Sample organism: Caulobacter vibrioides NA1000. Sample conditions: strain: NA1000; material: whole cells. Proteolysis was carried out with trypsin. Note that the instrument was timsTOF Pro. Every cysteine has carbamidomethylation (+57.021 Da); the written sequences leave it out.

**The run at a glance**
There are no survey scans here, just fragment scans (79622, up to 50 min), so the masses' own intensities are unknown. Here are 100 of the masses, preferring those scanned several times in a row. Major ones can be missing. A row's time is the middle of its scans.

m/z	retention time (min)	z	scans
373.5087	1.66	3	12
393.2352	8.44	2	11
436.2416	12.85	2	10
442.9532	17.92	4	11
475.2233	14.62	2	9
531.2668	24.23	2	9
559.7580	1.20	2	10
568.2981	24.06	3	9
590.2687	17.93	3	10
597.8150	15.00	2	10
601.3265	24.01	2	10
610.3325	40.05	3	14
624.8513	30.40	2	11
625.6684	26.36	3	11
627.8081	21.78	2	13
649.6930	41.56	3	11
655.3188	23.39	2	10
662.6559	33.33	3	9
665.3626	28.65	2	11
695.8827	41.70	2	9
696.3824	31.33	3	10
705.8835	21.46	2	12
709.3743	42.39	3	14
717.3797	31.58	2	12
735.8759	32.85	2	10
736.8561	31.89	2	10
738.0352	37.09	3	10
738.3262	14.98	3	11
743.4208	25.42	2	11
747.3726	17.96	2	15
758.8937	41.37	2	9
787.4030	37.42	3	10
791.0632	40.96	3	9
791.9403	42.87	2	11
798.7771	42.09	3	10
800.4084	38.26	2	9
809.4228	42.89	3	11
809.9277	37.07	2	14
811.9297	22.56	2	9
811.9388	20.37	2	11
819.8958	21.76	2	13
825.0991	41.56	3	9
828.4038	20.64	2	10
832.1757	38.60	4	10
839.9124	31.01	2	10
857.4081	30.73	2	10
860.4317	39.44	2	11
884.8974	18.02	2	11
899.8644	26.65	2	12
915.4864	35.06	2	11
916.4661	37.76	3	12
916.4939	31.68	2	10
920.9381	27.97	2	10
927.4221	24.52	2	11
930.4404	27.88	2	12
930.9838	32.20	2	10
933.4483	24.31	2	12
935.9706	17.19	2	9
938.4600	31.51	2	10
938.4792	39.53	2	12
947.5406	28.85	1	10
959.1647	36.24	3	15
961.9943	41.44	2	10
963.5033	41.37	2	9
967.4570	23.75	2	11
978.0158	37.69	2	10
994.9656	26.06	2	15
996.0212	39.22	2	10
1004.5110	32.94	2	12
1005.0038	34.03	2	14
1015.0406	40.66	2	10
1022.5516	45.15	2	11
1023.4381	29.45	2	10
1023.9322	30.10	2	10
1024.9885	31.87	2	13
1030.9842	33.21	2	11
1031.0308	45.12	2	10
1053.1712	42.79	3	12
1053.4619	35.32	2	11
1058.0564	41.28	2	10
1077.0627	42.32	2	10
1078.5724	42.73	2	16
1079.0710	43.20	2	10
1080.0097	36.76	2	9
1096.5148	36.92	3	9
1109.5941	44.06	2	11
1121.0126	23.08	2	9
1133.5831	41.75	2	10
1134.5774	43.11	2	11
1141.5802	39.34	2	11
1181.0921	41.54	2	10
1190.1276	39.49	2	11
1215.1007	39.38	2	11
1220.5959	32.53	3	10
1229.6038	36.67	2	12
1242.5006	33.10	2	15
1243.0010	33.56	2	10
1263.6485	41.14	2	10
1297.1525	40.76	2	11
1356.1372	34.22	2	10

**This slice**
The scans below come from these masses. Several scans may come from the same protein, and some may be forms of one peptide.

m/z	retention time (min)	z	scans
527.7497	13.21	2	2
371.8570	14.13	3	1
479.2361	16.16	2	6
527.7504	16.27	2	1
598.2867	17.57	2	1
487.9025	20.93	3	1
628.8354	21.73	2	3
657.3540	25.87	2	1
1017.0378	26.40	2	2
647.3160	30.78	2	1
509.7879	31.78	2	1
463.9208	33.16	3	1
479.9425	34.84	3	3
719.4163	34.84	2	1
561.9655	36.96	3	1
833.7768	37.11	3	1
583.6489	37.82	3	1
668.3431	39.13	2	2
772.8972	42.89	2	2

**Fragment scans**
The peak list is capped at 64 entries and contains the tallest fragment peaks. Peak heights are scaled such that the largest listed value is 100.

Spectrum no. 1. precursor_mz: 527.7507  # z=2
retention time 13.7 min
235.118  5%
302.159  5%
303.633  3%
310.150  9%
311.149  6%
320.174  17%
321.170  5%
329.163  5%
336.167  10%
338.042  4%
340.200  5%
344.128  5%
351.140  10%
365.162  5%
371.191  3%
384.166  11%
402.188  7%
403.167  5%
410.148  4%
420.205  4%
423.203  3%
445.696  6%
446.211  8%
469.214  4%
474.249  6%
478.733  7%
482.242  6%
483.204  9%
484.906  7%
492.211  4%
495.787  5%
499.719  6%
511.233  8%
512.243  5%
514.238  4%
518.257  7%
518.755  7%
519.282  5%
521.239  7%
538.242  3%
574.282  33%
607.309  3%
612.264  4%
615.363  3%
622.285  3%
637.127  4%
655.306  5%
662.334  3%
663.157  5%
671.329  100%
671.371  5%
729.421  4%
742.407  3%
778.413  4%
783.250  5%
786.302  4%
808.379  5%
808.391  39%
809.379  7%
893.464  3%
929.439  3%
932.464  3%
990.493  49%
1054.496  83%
Possible sequences: {"VM(ox)HPGPMNR": "99%"}
From: Aspartate carbamoyltransferase catalytic subunit (pyrB, Q9A5K4)
Peaks accounted for:
| m/z | ion |
|---|---|
| 320.174 | b3-CH4SO |
| 336.167 | y6²⁺ |
| 384.166 | b3 |
| 420.205 | y3 |
| 474.249 | b5-CH4SO |
| 538.242 | b5 |
| 574.282 | y5 |
| 671.329 | y6 |
| 808.391 | y7 |
| 1054.496 | parent |

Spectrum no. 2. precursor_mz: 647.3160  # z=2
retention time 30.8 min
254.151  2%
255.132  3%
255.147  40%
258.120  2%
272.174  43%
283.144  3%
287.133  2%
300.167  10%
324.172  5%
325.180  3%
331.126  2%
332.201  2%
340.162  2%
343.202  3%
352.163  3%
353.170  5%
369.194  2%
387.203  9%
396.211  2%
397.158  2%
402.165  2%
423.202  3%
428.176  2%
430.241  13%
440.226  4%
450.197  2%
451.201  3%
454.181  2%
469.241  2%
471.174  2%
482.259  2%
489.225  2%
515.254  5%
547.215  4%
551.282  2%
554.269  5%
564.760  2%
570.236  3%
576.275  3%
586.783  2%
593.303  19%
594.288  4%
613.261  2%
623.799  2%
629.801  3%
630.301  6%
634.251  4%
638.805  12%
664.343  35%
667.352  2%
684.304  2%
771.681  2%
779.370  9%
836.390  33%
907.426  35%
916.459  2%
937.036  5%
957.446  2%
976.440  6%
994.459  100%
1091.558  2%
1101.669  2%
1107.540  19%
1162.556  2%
Possible sequences: {"WLSAGDAYSAPR": "99%"}
From: Helix-turn-helix DNA-binding protein RodZ (rodZ, A0A0H3C4V7)
Peaks accounted for:
| m/z | ion |
|---|---|
| 255.147 | y2-NH3 |
| 272.174 | y2 |
| 300.167 | b2 |
| 331.126 | internal-SAGD |
| 369.194 | b3-H2O |
| 387.203 | b3 |
| 430.241 | y4 |
| 440.226 | b4-H2O |
| 489.225 | y10-NH3²⁺ |
| 515.254 | b5 |
| 554.269 | y11²⁺ |
| 576.275 | y5-NH3 |
| 593.303 | y5 |
| 638.805 | parent-NH3²⁺ |
| 664.343 | y6 |
| 779.370 | y7 |
| 836.390 | y8 |
| 907.426 | y9 |
| 976.440 | y10-H2O |
| 994.459 | y10 |
| 1107.540 | y11 |

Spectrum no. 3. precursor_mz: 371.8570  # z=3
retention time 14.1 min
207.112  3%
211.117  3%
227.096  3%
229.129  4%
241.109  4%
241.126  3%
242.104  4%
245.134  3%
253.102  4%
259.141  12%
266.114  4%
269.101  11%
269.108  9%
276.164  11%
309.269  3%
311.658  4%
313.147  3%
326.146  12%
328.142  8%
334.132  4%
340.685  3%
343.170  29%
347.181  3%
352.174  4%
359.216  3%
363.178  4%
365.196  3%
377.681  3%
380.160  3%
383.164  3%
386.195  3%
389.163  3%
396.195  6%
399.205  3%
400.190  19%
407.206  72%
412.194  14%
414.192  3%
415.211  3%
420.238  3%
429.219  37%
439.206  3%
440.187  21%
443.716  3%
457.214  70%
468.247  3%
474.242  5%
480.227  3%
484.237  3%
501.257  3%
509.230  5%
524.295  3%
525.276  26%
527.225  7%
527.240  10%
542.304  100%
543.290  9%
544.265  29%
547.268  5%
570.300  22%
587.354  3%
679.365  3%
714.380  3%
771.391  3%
Possible sequences: {"RADGGIHMTR": "99%"}
From: Helix-turn-helix DNA-binding protein RodZ (rodZ, A0A0H3C4V7)
Peaks accounted for:
| m/z | ion |
|---|---|
| 211.117 | b2-NH3 |
| 241.109 | internal-HM-CO |
| 259.141 | y2-NH3 |
| 269.108 | internal-HM |
| 276.164 | y2 |
| 326.146 | b3-NH3 |
| 343.170 | b3 |
| 377.681 | y7-NH3²⁺ |
| 383.164 | b4-NH3 |
| 386.195 | y7²⁺ |
| 400.190 | b4 |
| 407.206 | y3 |
| 429.219 | a5 |
| 439.206 | b5-H2O |
| 440.187 | b5-NH3 |
| 443.716 | y8²⁺ |
| 457.214 | b5 |
| 527.240 | y4-NH3 |
| 542.304 | a6 |
| 544.265 | y4 |
| 570.300 | b6 |
| 714.380 | y6 |
| 771.391 | y7 |

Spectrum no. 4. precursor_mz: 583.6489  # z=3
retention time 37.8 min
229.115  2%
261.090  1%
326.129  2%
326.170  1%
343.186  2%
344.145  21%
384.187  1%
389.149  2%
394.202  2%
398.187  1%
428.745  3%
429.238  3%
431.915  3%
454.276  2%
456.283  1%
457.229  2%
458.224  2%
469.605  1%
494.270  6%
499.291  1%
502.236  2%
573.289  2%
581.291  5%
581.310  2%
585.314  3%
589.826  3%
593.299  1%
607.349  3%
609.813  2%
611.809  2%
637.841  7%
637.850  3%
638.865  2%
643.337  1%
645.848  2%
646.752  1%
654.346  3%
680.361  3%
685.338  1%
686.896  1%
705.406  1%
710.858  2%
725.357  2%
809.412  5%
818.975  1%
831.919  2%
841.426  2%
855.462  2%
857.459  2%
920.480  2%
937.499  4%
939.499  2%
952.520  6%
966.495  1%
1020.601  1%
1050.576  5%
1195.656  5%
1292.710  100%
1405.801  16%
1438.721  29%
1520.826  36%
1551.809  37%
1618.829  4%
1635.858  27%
Possible sequences: {"LDDLPSRPFTIGYVR": "99%"}
From: Helix-turn-helix DNA-binding protein RodZ (rodZ, A0A0H3C4V7)
Peaks accounted for:
| m/z | ion |
|---|---|
| 229.115 | b2 |
| 326.129 | b3-H2O |
| 326.170 | internal-DLP |
| 344.145 | b3 |
| 454.276 | internal-LPSR |
| 457.229 | b4 |
| 494.270 | y4 |
| 585.314 | internal-PSRPF |
| 589.826 | y10-NH3²⁺ |
| 607.349 | y5 |
| 637.850 | y11-H2O²⁺ |
| 809.412 | y14-H2O²⁺ |
| 855.462 | y7 |
| 952.520 | y8 |
| 1195.656 | y10 |
| 1292.710 | y11 |
| 1405.801 | y12 |
| 1520.826 | y13 |
| 1618.829 | y14-NH3 |
| 1635.858 | y14 |

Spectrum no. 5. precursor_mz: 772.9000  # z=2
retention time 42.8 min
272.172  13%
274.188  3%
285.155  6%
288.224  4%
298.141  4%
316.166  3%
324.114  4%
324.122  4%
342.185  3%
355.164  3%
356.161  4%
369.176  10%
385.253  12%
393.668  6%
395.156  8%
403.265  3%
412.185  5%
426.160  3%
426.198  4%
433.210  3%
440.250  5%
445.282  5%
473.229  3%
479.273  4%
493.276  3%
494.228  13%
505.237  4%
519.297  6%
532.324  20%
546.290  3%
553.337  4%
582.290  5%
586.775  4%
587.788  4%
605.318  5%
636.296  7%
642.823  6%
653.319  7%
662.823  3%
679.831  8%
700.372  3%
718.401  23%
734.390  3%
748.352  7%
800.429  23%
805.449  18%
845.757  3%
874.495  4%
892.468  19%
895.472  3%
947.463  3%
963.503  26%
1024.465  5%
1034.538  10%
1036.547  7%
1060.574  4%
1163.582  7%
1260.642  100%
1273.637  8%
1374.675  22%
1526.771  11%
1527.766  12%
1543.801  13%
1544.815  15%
Possible sequences: {"GINPEAASSWFLPR": "99%"}
From: Enoyl-CoA hydratase (CCNA_00996, A0A0H3C8D1)
Peaks accounted for:
| m/z | ion |
|---|---|
| 272.172 | y2 |
| 285.155 | b3 |
| 298.141 | internal-PEA |
| 369.176 | internal-PEAA |
| 385.253 | y3 |
| 412.185 | internal-NPEA |
| 494.228 | b5-NH3 |
| 532.324 | y4 |
| 582.290 | b6 |
| 636.296 | b7-NH3 |
| 653.319 | b7 |
| 718.401 | y5 |
| 805.449 | y6 |
| 892.468 | y7 |
| 963.503 | y8 |
| 1034.538 | y9 |
| 1163.582 | y10 |
| 1260.642 | y11 |
| 1273.637 | b12 |
| 1374.675 | y12 |

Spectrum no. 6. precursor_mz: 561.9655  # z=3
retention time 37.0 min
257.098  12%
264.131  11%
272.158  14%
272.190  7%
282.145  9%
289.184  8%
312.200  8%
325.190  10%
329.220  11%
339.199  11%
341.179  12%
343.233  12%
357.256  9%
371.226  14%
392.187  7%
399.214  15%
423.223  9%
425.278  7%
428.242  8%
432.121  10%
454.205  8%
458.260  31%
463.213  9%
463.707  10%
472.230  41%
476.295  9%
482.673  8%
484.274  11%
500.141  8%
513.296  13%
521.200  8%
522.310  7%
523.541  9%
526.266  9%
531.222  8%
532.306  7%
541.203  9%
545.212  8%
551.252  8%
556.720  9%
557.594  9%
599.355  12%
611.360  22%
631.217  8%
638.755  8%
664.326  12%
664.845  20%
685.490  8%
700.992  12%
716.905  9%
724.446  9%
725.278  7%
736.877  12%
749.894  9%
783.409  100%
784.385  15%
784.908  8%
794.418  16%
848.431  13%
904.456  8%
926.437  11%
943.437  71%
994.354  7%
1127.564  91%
Possible sequences: {"VSGLTVAICGDVLHSR": "90%"}
From: Aspartate carbamoyltransferase catalytic subunit (pyrB, Q9A5K4)
Peaks accounted for:
| m/z | ion |
|---|---|
| 272.158 | internal-GLT |
| 339.199 | b4-H2O |
| 371.226 | internal-GLTV |
| 399.214 | y3 |
| 458.260 | b5 |
| 463.213 | y8-H2O²⁺ |
| 463.707 | y8-NH3²⁺ |
| 472.230 | y8²⁺ |
| 611.360 | y5 |
| 783.409 | y7 |
| 784.385 | y15-NH3²⁺ |
| 943.437 | y8 |
| 1127.564 | y10 |

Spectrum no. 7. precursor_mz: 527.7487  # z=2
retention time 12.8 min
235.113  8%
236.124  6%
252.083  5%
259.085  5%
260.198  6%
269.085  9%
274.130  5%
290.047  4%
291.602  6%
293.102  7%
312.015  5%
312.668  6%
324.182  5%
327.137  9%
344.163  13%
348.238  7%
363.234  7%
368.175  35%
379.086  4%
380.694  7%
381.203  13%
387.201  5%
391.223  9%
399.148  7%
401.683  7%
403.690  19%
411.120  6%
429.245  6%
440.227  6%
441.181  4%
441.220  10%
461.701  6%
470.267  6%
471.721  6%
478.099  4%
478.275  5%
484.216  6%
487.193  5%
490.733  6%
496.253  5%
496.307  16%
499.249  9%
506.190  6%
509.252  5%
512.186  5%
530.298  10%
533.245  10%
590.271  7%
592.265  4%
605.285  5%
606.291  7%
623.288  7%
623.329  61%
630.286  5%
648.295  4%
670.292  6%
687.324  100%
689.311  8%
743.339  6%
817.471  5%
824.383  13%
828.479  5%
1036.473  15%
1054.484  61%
Possible sequences: {"VMHPGPM(ox)NR": "99%"}
From: Aspartate carbamoyltransferase catalytic subunit (pyrB, Q9A5K4)
Peaks accounted for:
| m/z | ion |
|---|---|
| 344.163 | y6²⁺ |
| 368.175 | b3 |
| 533.245 | y4 |
| 590.271 | y5 |
| 623.329 | y6-CH4SO |
| 670.292 | y6-NH3 |
| 687.324 | y6 |
| 824.383 | y7 |
| 1054.484 | parent |

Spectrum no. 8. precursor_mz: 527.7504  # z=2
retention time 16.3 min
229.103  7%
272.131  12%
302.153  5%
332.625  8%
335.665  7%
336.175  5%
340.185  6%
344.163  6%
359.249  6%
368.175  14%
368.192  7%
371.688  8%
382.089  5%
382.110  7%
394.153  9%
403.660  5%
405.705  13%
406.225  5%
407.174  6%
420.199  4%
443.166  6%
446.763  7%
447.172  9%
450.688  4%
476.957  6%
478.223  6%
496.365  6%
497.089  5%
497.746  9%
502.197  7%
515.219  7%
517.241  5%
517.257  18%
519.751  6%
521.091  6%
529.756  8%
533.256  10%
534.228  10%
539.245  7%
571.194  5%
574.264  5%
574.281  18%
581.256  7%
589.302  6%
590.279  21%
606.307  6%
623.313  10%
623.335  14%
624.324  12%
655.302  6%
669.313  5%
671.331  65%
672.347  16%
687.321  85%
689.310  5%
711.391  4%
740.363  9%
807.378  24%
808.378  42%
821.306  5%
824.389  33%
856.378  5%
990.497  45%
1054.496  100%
Same precursor as scan 7, but 4 min later. The peaks in common include that scan's b3, y4, y5, y6, y6²⁺ and y7.
Possible sequences: {"VMHPGPM(ox)NR": "95%"}
From: Aspartate carbamoyltransferase catalytic subunit (pyrB, Q9A5K4)
Peaks accounted for:
| m/z | ion |
|---|---|
| 272.131 | y2-NH3 |
| 340.185 | a3 |
| 344.163 | y6²⁺ |
| 368.175 | b3 |
| 478.223 | y8²⁺ |
| 533.256 | y4 |
| 590.279 | y5 |
| 687.321 | y6 |
| 824.389 | y7 |
| 1054.496 | parent |

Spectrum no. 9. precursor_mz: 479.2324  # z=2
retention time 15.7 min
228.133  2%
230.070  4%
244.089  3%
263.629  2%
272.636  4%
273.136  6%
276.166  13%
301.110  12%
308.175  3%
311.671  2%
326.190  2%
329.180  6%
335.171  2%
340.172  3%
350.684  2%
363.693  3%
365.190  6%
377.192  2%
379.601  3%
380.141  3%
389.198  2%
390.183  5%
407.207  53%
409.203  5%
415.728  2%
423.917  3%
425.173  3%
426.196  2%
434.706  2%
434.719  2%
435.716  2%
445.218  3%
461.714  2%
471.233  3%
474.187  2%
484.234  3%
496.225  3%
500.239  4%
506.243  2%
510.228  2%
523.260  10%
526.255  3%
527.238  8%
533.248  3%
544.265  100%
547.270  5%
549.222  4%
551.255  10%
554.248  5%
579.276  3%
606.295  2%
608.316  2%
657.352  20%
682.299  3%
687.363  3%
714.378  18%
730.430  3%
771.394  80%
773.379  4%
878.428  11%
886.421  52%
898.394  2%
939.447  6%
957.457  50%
Compared with scan 3, the neutral mass is about 156.10 Da lighter. Shared peaks include scan 3's y2, y3, y4, y6 and y7. Moved by the same mass: that scan's b4 to 244.089 (b3 here), b5 to 301.110 (b4 here).
Possible sequences: {"ADGGIHMTR": "99%"}
From: Helix-turn-helix DNA-binding protein RodZ (rodZ, A0A0H3C4V7)
Peaks accounted for:
| m/z | ion |
|---|---|
| 228.133 | internal-GGI |
| 244.089 | b3 |
| 263.629 | y4-H2O²⁺ |
| 272.636 | y4²⁺ |
| 276.166 | y2 |
| 301.110 | b4 |
| 329.180 | y5²⁺ |
| 365.190 | internal-GGIH |
| 377.192 | y7-H2O²⁺ |
| 389.198 | y3-H2O |
| 390.183 | y3-NH3 |
| 407.207 | y3 |
| 434.706 | y8-H2O²⁺ |
| 523.260 | a6 |
| 526.255 | y4-H2O |
| 527.238 | y4-NH3 |
| 533.248 | b6-H2O |
| 544.265 | y4 |
| 551.255 | b6 |
| 657.352 | y5 |
| 682.299 | b7 |
| 714.378 | y6 |
| 771.394 | y7 |
| 886.421 | y8 |
| 957.457 | parent |

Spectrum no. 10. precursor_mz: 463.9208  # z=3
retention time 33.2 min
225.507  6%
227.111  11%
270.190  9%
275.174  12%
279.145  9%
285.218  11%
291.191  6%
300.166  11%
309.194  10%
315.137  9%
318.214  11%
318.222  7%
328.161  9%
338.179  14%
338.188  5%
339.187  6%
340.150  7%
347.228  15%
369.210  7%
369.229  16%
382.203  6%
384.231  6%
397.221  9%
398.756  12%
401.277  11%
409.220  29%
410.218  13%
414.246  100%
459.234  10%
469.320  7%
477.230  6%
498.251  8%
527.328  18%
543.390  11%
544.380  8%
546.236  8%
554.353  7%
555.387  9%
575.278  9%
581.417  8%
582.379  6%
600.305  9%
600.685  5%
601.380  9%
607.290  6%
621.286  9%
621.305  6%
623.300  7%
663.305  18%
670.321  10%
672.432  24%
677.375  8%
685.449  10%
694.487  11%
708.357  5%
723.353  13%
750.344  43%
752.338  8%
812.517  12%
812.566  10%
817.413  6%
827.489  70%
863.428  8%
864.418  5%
Possible sequences: {"SLHAPDELLPAAR": "99%"}
From: Enoyl-CoA hydratase (CCNA_00996, A0A0H3C8D1)
Peaks accounted for:
| m/z | ion |
|---|---|
| 300.166 | y3-NH3 |
| 338.179 | b3 |
| 397.221 | y4-NH3 |
| 409.220 | b4 |
| 414.246 | y4 |
| 527.328 | y5 |
| 621.305 | b6 |
| 750.344 | b7 |
| 863.428 | b8 |

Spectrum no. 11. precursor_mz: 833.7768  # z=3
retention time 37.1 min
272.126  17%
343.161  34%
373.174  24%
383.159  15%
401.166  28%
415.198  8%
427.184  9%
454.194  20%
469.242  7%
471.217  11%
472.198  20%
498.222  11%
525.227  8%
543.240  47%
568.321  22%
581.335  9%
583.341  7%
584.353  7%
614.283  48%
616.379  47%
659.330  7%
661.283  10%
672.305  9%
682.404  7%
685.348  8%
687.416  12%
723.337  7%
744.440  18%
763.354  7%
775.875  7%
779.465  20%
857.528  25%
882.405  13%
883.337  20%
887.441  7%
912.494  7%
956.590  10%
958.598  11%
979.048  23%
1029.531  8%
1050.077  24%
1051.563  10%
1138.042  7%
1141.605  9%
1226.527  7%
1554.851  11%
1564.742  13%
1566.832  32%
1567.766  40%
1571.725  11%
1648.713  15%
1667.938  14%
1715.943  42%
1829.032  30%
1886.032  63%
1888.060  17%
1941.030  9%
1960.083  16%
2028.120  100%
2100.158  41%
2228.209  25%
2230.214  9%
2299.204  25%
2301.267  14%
Possible sequences: {"AEAEAAAGITDTTNQVVIGAPFKPK": "99%"}
From: Helix-turn-helix DNA-binding protein RodZ (rodZ, A0A0H3C4V7)
Peaks accounted for:
| m/z | ion |
|---|---|
| 272.126 | b3 |
| 343.161 | internal-AEAA |
| 373.174 | a4 |
| 383.159 | b4-H2O |
| 401.166 | b4 |
| 454.194 | b5-H2O |
| 472.198 | b5 |
| 525.227 | b6-H2O |
| 543.240 | b6 |
| 614.283 | b7 |
| 616.379 | y5 |
| 687.416 | y6 |
| 744.440 | y7 |
| 857.528 | y8 |
| 956.590 | y9 |
| 979.048 | y19²⁺ |
| 1050.077 | y21²⁺ |
| 1141.605 | y23-NH3²⁺ |
| 1715.943 | y16 |
| 1829.032 | y17 |
| 1886.032 | y18 |
| 2028.120 | y20 |
| 2228.209 | y22 |
| 2299.204 | y23 |

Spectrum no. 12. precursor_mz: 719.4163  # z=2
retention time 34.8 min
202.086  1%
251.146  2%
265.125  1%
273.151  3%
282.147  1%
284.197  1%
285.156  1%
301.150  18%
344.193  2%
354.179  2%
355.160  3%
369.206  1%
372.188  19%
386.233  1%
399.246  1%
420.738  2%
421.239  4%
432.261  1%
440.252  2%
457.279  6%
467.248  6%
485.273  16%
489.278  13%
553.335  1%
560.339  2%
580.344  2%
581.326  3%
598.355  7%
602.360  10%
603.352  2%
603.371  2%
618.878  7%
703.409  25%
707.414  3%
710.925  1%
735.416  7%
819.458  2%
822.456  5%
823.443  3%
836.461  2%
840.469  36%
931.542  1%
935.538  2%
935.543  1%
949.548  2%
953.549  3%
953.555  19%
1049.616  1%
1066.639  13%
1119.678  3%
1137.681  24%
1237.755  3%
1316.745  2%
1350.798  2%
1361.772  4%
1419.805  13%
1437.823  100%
Possible sequences: {"SNVALLHTLGASVR": "99%"}
From: Aspartate carbamoyltransferase catalytic subunit (pyrB, Q9A5K4)
Peaks accounted for:
| m/z | ion |
|---|---|
| 202.086 | b2 |
| 273.151 | a3 |
| 284.197 | internal-VAL |
| 285.156 | internal-NVA |
| 301.150 | b3 |
| 344.193 | y3-NH3 |
| 354.179 | b4-H2O |
| 355.160 | b4-NH3 |
| 372.188 | b4 |
| 420.738 | y8²⁺ |
| 432.261 | y4 |
| 457.279 | a5 |
| 485.273 | b5 |
| 489.278 | y5 |
| 560.339 | y11-H2O²⁺ |
| 580.344 | b6-H2O |
| 581.326 | b6-NH3 |
| 598.355 | b6 |
| 602.360 | y6 |
| 618.878 | y12²⁺ |
| 703.409 | y7 |
| 735.416 | b7 |
| 822.456 | y8-H2O |
| 823.443 | y8-NH3 |
| 836.461 | b8 |
| 840.469 | y8 |
| 931.542 | b9-H2O |
| 935.543 | y9-H2O |
| 949.548 | b9 |
| 953.555 | y9 |
| 1049.616 | y10-NH3 |
| 1066.639 | y10 |
| 1119.678 | y11-H2O |
| 1137.681 | y11 |
| 1350.798 | y13 |
| 1437.823 | parent |

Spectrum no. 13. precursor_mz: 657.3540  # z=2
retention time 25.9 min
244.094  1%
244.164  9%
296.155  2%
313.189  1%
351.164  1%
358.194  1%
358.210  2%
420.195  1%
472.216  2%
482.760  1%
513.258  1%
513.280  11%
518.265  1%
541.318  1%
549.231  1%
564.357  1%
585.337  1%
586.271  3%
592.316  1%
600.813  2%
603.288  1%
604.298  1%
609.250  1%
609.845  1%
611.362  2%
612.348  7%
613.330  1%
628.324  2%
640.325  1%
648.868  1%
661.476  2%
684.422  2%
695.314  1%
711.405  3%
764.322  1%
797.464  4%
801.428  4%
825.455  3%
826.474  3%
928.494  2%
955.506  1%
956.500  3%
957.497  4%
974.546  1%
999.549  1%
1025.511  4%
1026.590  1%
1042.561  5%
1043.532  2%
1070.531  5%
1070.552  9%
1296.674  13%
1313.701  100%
Possible sequences: {"RLGADVVNMNPK": "99%"}
From: Aspartate carbamoyltransferase catalytic subunit (pyrB, Q9A5K4)
Peaks accounted for:
| m/z | ion |
|---|---|
| 244.094 | internal-GAD |
| 244.164 | y2 |
| 313.189 | internal-VVN |
| 358.210 | y3 |
| 472.216 | y4-NH3 |
| 513.280 | b5 |
| 586.271 | y5-NH3 |
| 603.288 | y5 |
| 612.348 | b6 |
| 711.405 | b7 |
| 797.464 | a8 |
| 801.428 | y7 |
| 825.455 | b8 |
| 956.500 | b9 |
| 1070.531 | b10 |
| 1313.701 | parent |

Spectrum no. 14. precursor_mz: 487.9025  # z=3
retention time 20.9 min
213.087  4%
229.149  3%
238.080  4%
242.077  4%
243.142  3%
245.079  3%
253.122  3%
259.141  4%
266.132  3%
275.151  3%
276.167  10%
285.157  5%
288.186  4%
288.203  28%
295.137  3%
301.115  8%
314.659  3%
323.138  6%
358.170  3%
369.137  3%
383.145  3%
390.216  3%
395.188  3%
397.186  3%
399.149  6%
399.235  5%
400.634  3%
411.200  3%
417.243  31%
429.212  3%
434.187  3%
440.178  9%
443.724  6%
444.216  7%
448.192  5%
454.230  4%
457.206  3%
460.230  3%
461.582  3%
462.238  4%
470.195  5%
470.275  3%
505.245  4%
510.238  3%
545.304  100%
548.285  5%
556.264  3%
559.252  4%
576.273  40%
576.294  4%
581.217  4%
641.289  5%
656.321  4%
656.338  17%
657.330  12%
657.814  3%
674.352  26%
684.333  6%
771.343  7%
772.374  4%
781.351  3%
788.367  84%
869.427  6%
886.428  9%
Possible sequences: {"FKNDAPDEGAELR": "99%"}
From: Helix-turn-helix DNA-binding protein RodZ (rodZ, A0A0H3C4V7)
Peaks accounted for:
| m/z | ion |
|---|---|
| 213.087 | internal-PD |
| 245.079 | internal-DE |
| 253.122 | b4²⁺ |
| 259.141 | b2-NH3 |
| 276.167 | b2 |
| 288.203 | y2 |
| 301.115 | internal-NDA |
| 358.170 | y10³⁺ |
| 390.216 | b3 |
| 395.188 | y7²⁺ |
| 399.149 | internal-DAPD |
| 399.235 | y3-H2O |
| 417.243 | y3 |
| 443.724 | y8²⁺ |
| 470.275 | y4-H2O |
| 505.245 | b4 |
| 545.304 | y5 |
| 548.285 | a5 |
| 559.252 | b5-NH3 |
| 576.273 | b5 |
| 656.338 | y6-H2O |
| 657.330 | y6-NH3 |
| 657.814 | y12²⁺ |
| 674.352 | y6 |
| 771.343 | b7-NH3 |
| 788.367 | b7 |
| 886.428 | y8 |

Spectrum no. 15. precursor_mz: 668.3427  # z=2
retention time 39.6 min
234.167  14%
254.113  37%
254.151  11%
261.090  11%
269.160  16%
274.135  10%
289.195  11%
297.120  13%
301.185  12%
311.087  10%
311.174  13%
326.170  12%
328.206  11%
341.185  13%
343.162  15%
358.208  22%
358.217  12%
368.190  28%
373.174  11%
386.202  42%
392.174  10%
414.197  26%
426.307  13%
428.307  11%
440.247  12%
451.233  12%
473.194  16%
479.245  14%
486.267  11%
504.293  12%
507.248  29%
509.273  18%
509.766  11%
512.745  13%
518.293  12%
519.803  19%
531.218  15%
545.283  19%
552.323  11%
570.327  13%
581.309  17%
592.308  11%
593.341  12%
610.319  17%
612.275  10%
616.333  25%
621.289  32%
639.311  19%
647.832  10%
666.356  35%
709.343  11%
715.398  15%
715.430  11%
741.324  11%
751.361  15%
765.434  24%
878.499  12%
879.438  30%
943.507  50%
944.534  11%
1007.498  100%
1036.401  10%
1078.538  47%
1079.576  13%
Possible sequences: {"SGLAGADVVM(ox)MLR": "45%", "SGLAGADVVMM(ox)LR": "35%", "STTAALAVNPDLY": "10%"}
From: Aspartate carbamoyltransferase catalytic subunit (pyrB, Q9A5K4), if the peptide is right
Fragments explained for the leading candidate:
| m/z | ion |
|---|---|
| 311.174 | b4-H2O |
| 343.162 | internal-GADV |
| 358.208 | a5 |
| 368.190 | b5-H2O |
| 386.202 | b5 |
| 879.438 | y7 |
| 943.507 | y9-CH4SO |
| 1007.498 | y9 |
| 1078.538 | y10 |

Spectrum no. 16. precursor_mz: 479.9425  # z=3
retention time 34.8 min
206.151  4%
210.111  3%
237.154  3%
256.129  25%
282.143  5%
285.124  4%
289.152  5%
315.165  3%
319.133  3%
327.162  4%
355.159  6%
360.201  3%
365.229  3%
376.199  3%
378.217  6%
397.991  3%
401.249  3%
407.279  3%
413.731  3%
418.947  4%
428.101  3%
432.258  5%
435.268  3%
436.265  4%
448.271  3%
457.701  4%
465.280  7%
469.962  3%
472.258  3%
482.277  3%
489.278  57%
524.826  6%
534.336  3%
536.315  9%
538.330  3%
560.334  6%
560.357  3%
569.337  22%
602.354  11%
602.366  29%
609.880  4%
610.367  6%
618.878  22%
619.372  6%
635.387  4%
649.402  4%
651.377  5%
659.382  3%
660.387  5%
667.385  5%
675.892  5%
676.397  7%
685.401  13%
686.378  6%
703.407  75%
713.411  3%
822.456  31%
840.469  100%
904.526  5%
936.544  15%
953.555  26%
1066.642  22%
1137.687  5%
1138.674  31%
The same neutral mass as scan 12, at another charge and at about the same time. Recurring here: that scan's y5, y6, y7, y8, y9, y10, y11 and y12²⁺.
Possible sequences: {"SNVALLHTLGASVR": "99%"}
From: Aspartate carbamoyltransferase catalytic subunit (pyrB, Q9A5K4)
Peaks accounted for:
| m/z | ion |
|---|---|
| 315.165 | internal-GASV |
| 355.159 | b4-NH3 |
| 432.258 | y4 |
| 465.280 | internal-LLHT |
| 472.258 | y5-NH3 |
| 489.278 | y5 |
| 524.826 | y10-H2O²⁺ |
| 560.334 | y11-H2O²⁺ |
| 569.337 | y11²⁺ |
| 602.366 | y6 |
| 609.880 | y12-H2O²⁺ |
| 610.367 | y12-NH3²⁺ |
| 618.878 | y12²⁺ |
| 667.385 | y13-NH3²⁺ |
| 675.892 | y13²⁺ |
| 676.397 | y13²⁺ iso1 |
| 685.401 | y7-H2O |
| 686.378 | y7-NH3 |
| 703.407 | y7 |
| 822.456 | y8-H2O |
| 840.469 | y8 |
| 936.544 | y9-NH3 |
| 953.555 | y9 |
| 1066.642 | y10 |
| 1137.687 | y11 |

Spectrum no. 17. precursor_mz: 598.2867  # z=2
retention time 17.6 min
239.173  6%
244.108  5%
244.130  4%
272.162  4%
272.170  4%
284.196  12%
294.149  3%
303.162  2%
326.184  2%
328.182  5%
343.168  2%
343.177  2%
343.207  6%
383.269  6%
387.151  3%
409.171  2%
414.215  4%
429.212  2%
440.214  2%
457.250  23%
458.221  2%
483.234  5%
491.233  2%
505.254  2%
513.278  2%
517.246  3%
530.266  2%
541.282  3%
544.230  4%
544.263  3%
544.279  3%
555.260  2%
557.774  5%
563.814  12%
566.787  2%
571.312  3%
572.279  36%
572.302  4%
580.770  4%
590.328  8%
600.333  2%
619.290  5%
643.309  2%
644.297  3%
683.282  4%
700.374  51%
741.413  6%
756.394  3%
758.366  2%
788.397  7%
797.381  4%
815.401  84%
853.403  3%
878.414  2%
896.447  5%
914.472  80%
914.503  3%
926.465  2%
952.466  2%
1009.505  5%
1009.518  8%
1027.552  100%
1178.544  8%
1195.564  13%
Possible sequences: {"WGVAVHHDM(ox)K": "90%"}
From: Aspartate carbamoyltransferase catalytic subunit (pyrB, Q9A5K4)
Peaks accounted for:
| m/z | ion |
|---|---|
| 244.108 | b2 |
| 294.149 | y2 |
| 343.177 | b3 |
| 409.171 | y3 |
| 414.215 | b4 |
| 505.254 | y9²⁺ |
| 513.278 | b5 |
| 683.282 | y5 |
| 853.403 | y7 |
| 952.466 | y8 |
| 1009.505 | y9 |
| 1195.564 | parent |

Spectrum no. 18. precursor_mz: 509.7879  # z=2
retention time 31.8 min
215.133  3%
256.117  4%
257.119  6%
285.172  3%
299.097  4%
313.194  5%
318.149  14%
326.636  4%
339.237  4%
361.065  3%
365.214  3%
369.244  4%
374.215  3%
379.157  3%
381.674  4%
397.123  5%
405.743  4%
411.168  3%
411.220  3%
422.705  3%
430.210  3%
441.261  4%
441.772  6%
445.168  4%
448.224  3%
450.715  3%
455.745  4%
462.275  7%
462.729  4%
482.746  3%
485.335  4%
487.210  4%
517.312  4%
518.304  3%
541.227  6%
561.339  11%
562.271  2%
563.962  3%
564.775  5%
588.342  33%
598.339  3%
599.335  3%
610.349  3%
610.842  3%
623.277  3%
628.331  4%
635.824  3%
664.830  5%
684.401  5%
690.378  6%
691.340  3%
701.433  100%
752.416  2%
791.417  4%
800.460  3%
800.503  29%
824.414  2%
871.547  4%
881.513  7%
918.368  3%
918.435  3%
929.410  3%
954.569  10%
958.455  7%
Possible sequences: {"M(ox)AVLASLAAR": "99%"}
From: Aspartate carbamoyltransferase catalytic subunit (pyrB, Q9A5K4)
Peaks accounted for:
| m/z | ion |
|---|---|
| 318.149 | b3 |
| 517.312 | y5 |
| 588.342 | y6 |
| 684.401 | y7-NH3 |
| 701.433 | y7 |
| 800.503 | y8 |
| 871.547 | y9 |

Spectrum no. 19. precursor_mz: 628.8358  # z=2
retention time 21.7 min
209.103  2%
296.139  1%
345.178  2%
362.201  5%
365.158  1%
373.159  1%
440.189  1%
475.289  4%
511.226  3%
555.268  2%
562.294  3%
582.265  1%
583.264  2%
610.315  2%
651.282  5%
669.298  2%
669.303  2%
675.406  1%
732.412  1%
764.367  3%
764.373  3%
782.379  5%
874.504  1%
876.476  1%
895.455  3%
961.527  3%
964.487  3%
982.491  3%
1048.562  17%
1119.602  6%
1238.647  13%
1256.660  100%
Possible sequences: {"HASSGAASLLSQK": "99%"}
From: Aspartate carbamoyltransferase catalytic subunit (pyrB, Q9A5K4)
Peaks accounted for:
| m/z | ion |
|---|---|
| 209.103 | b2 |
| 296.139 | b3 |
| 345.178 | y3-NH3 |
| 362.201 | y3 |
| 365.158 | b4-H2O |
| 440.189 | b5 |
| 475.289 | y4 |
| 511.226 | b6 |
| 582.265 | b7 |
| 651.282 | b8-H2O |
| 669.298 | b8 |
| 675.406 | y6 |
| 764.367 | b9-H2O |
| 782.379 | b9 |
| 874.504 | y9 |
| 895.455 | b10 |
| 961.527 | y10 |
| 964.487 | b11-H2O |
| 982.491 | b11 |
| 1048.562 | y11 |
| 1119.602 | y12 |
| 1256.660 | parent |

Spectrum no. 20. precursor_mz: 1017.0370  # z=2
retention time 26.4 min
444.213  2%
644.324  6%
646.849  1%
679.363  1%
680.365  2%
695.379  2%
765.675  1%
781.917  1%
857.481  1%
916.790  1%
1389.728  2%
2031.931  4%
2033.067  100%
Possible sequences: {"AISKDEPPPQIAPESAQVR": "60%", "none of these": "40%"}
From: Helix-turn-helix DNA-binding protein RodZ (rodZ, A0A0H3C4V7), if the peptide is right
Peaks accounted for:
| m/z | ion |
|---|---|
| 644.324 | b6 |
| 646.849 | y12²⁺ |
| 695.379 | y13²⁺ |
| 1389.728 | y13 |
| 2033.067 | parent |

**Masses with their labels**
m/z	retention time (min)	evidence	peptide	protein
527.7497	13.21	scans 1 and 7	VM(ox)HPGPMNR	pyrB
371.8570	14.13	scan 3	RADGGIHMTR	rodZ
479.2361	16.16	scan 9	ADGGIHMTR	rodZ
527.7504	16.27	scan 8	VMHPGPM(ox)NR	pyrB
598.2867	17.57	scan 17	WGVAVHHDM(ox)K	pyrB
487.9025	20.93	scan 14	FKNDAPDEGAELR	rodZ
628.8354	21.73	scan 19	HASSGAASLLSQK	pyrB
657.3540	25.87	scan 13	RLGADVVNMNPK	pyrB
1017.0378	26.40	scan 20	AISKDEPPPQIAPESAQVR (uncertain)	rodZ, if the peptide is right
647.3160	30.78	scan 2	WLSAGDAYSAPR	rodZ
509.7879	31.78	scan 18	M(ox)AVLASLAAR	pyrB
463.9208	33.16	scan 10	SLHAPDELLPAAR	Enoyl-CoA hydratase (A0A0H3C8D1)
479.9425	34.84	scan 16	SNVALLHTLGASVR	pyrB
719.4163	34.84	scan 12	SNVALLHTLGASVR	pyrB
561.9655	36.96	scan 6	VSGLTVAICGDVLHSR	pyrB
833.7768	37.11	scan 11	AEAEAAAGITDTTNQVVIGAPFKPK	rodZ
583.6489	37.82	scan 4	LDDLPSRPFTIGYVR	rodZ
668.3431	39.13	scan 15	SGLAGADVVM(ox)MLR (only a guess)	pyrB, if the peptide is right
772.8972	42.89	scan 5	GINPEAASSWFLPR	Enoyl-CoA hydratase (A0A0H3C8D1)

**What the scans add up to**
- Scans 1, 6, 7, 8, 12, 13, 16, 17, 18 and 19: 7 peptides of Aspartate carbamoyltransferase catalytic subunit (pyrB, Q9A5K4). These scans cover residues 89-100, 129-141, 174-189, 193-206, 221-230, 280-288 and 317-326 of its 332 residues. Scan 15 may belong here too.
- Scans 2, 3, 4, 9, 11 and 14: 6 peptides of Helix-turn-helix DNA-binding protein RodZ (rodZ, A0A0H3C4V7). These scans cover residues 74-88, 105-117, 228-252 and 280-301 of its 354 residues. Scan 20 may belong here too.
- Scans 5 and 10: 2 peptides of Enoyl-CoA hydratase (CCNA_00996, A0A0H3C8D1). These scans cover residues 152-165 and 195-207 of its 294 residues.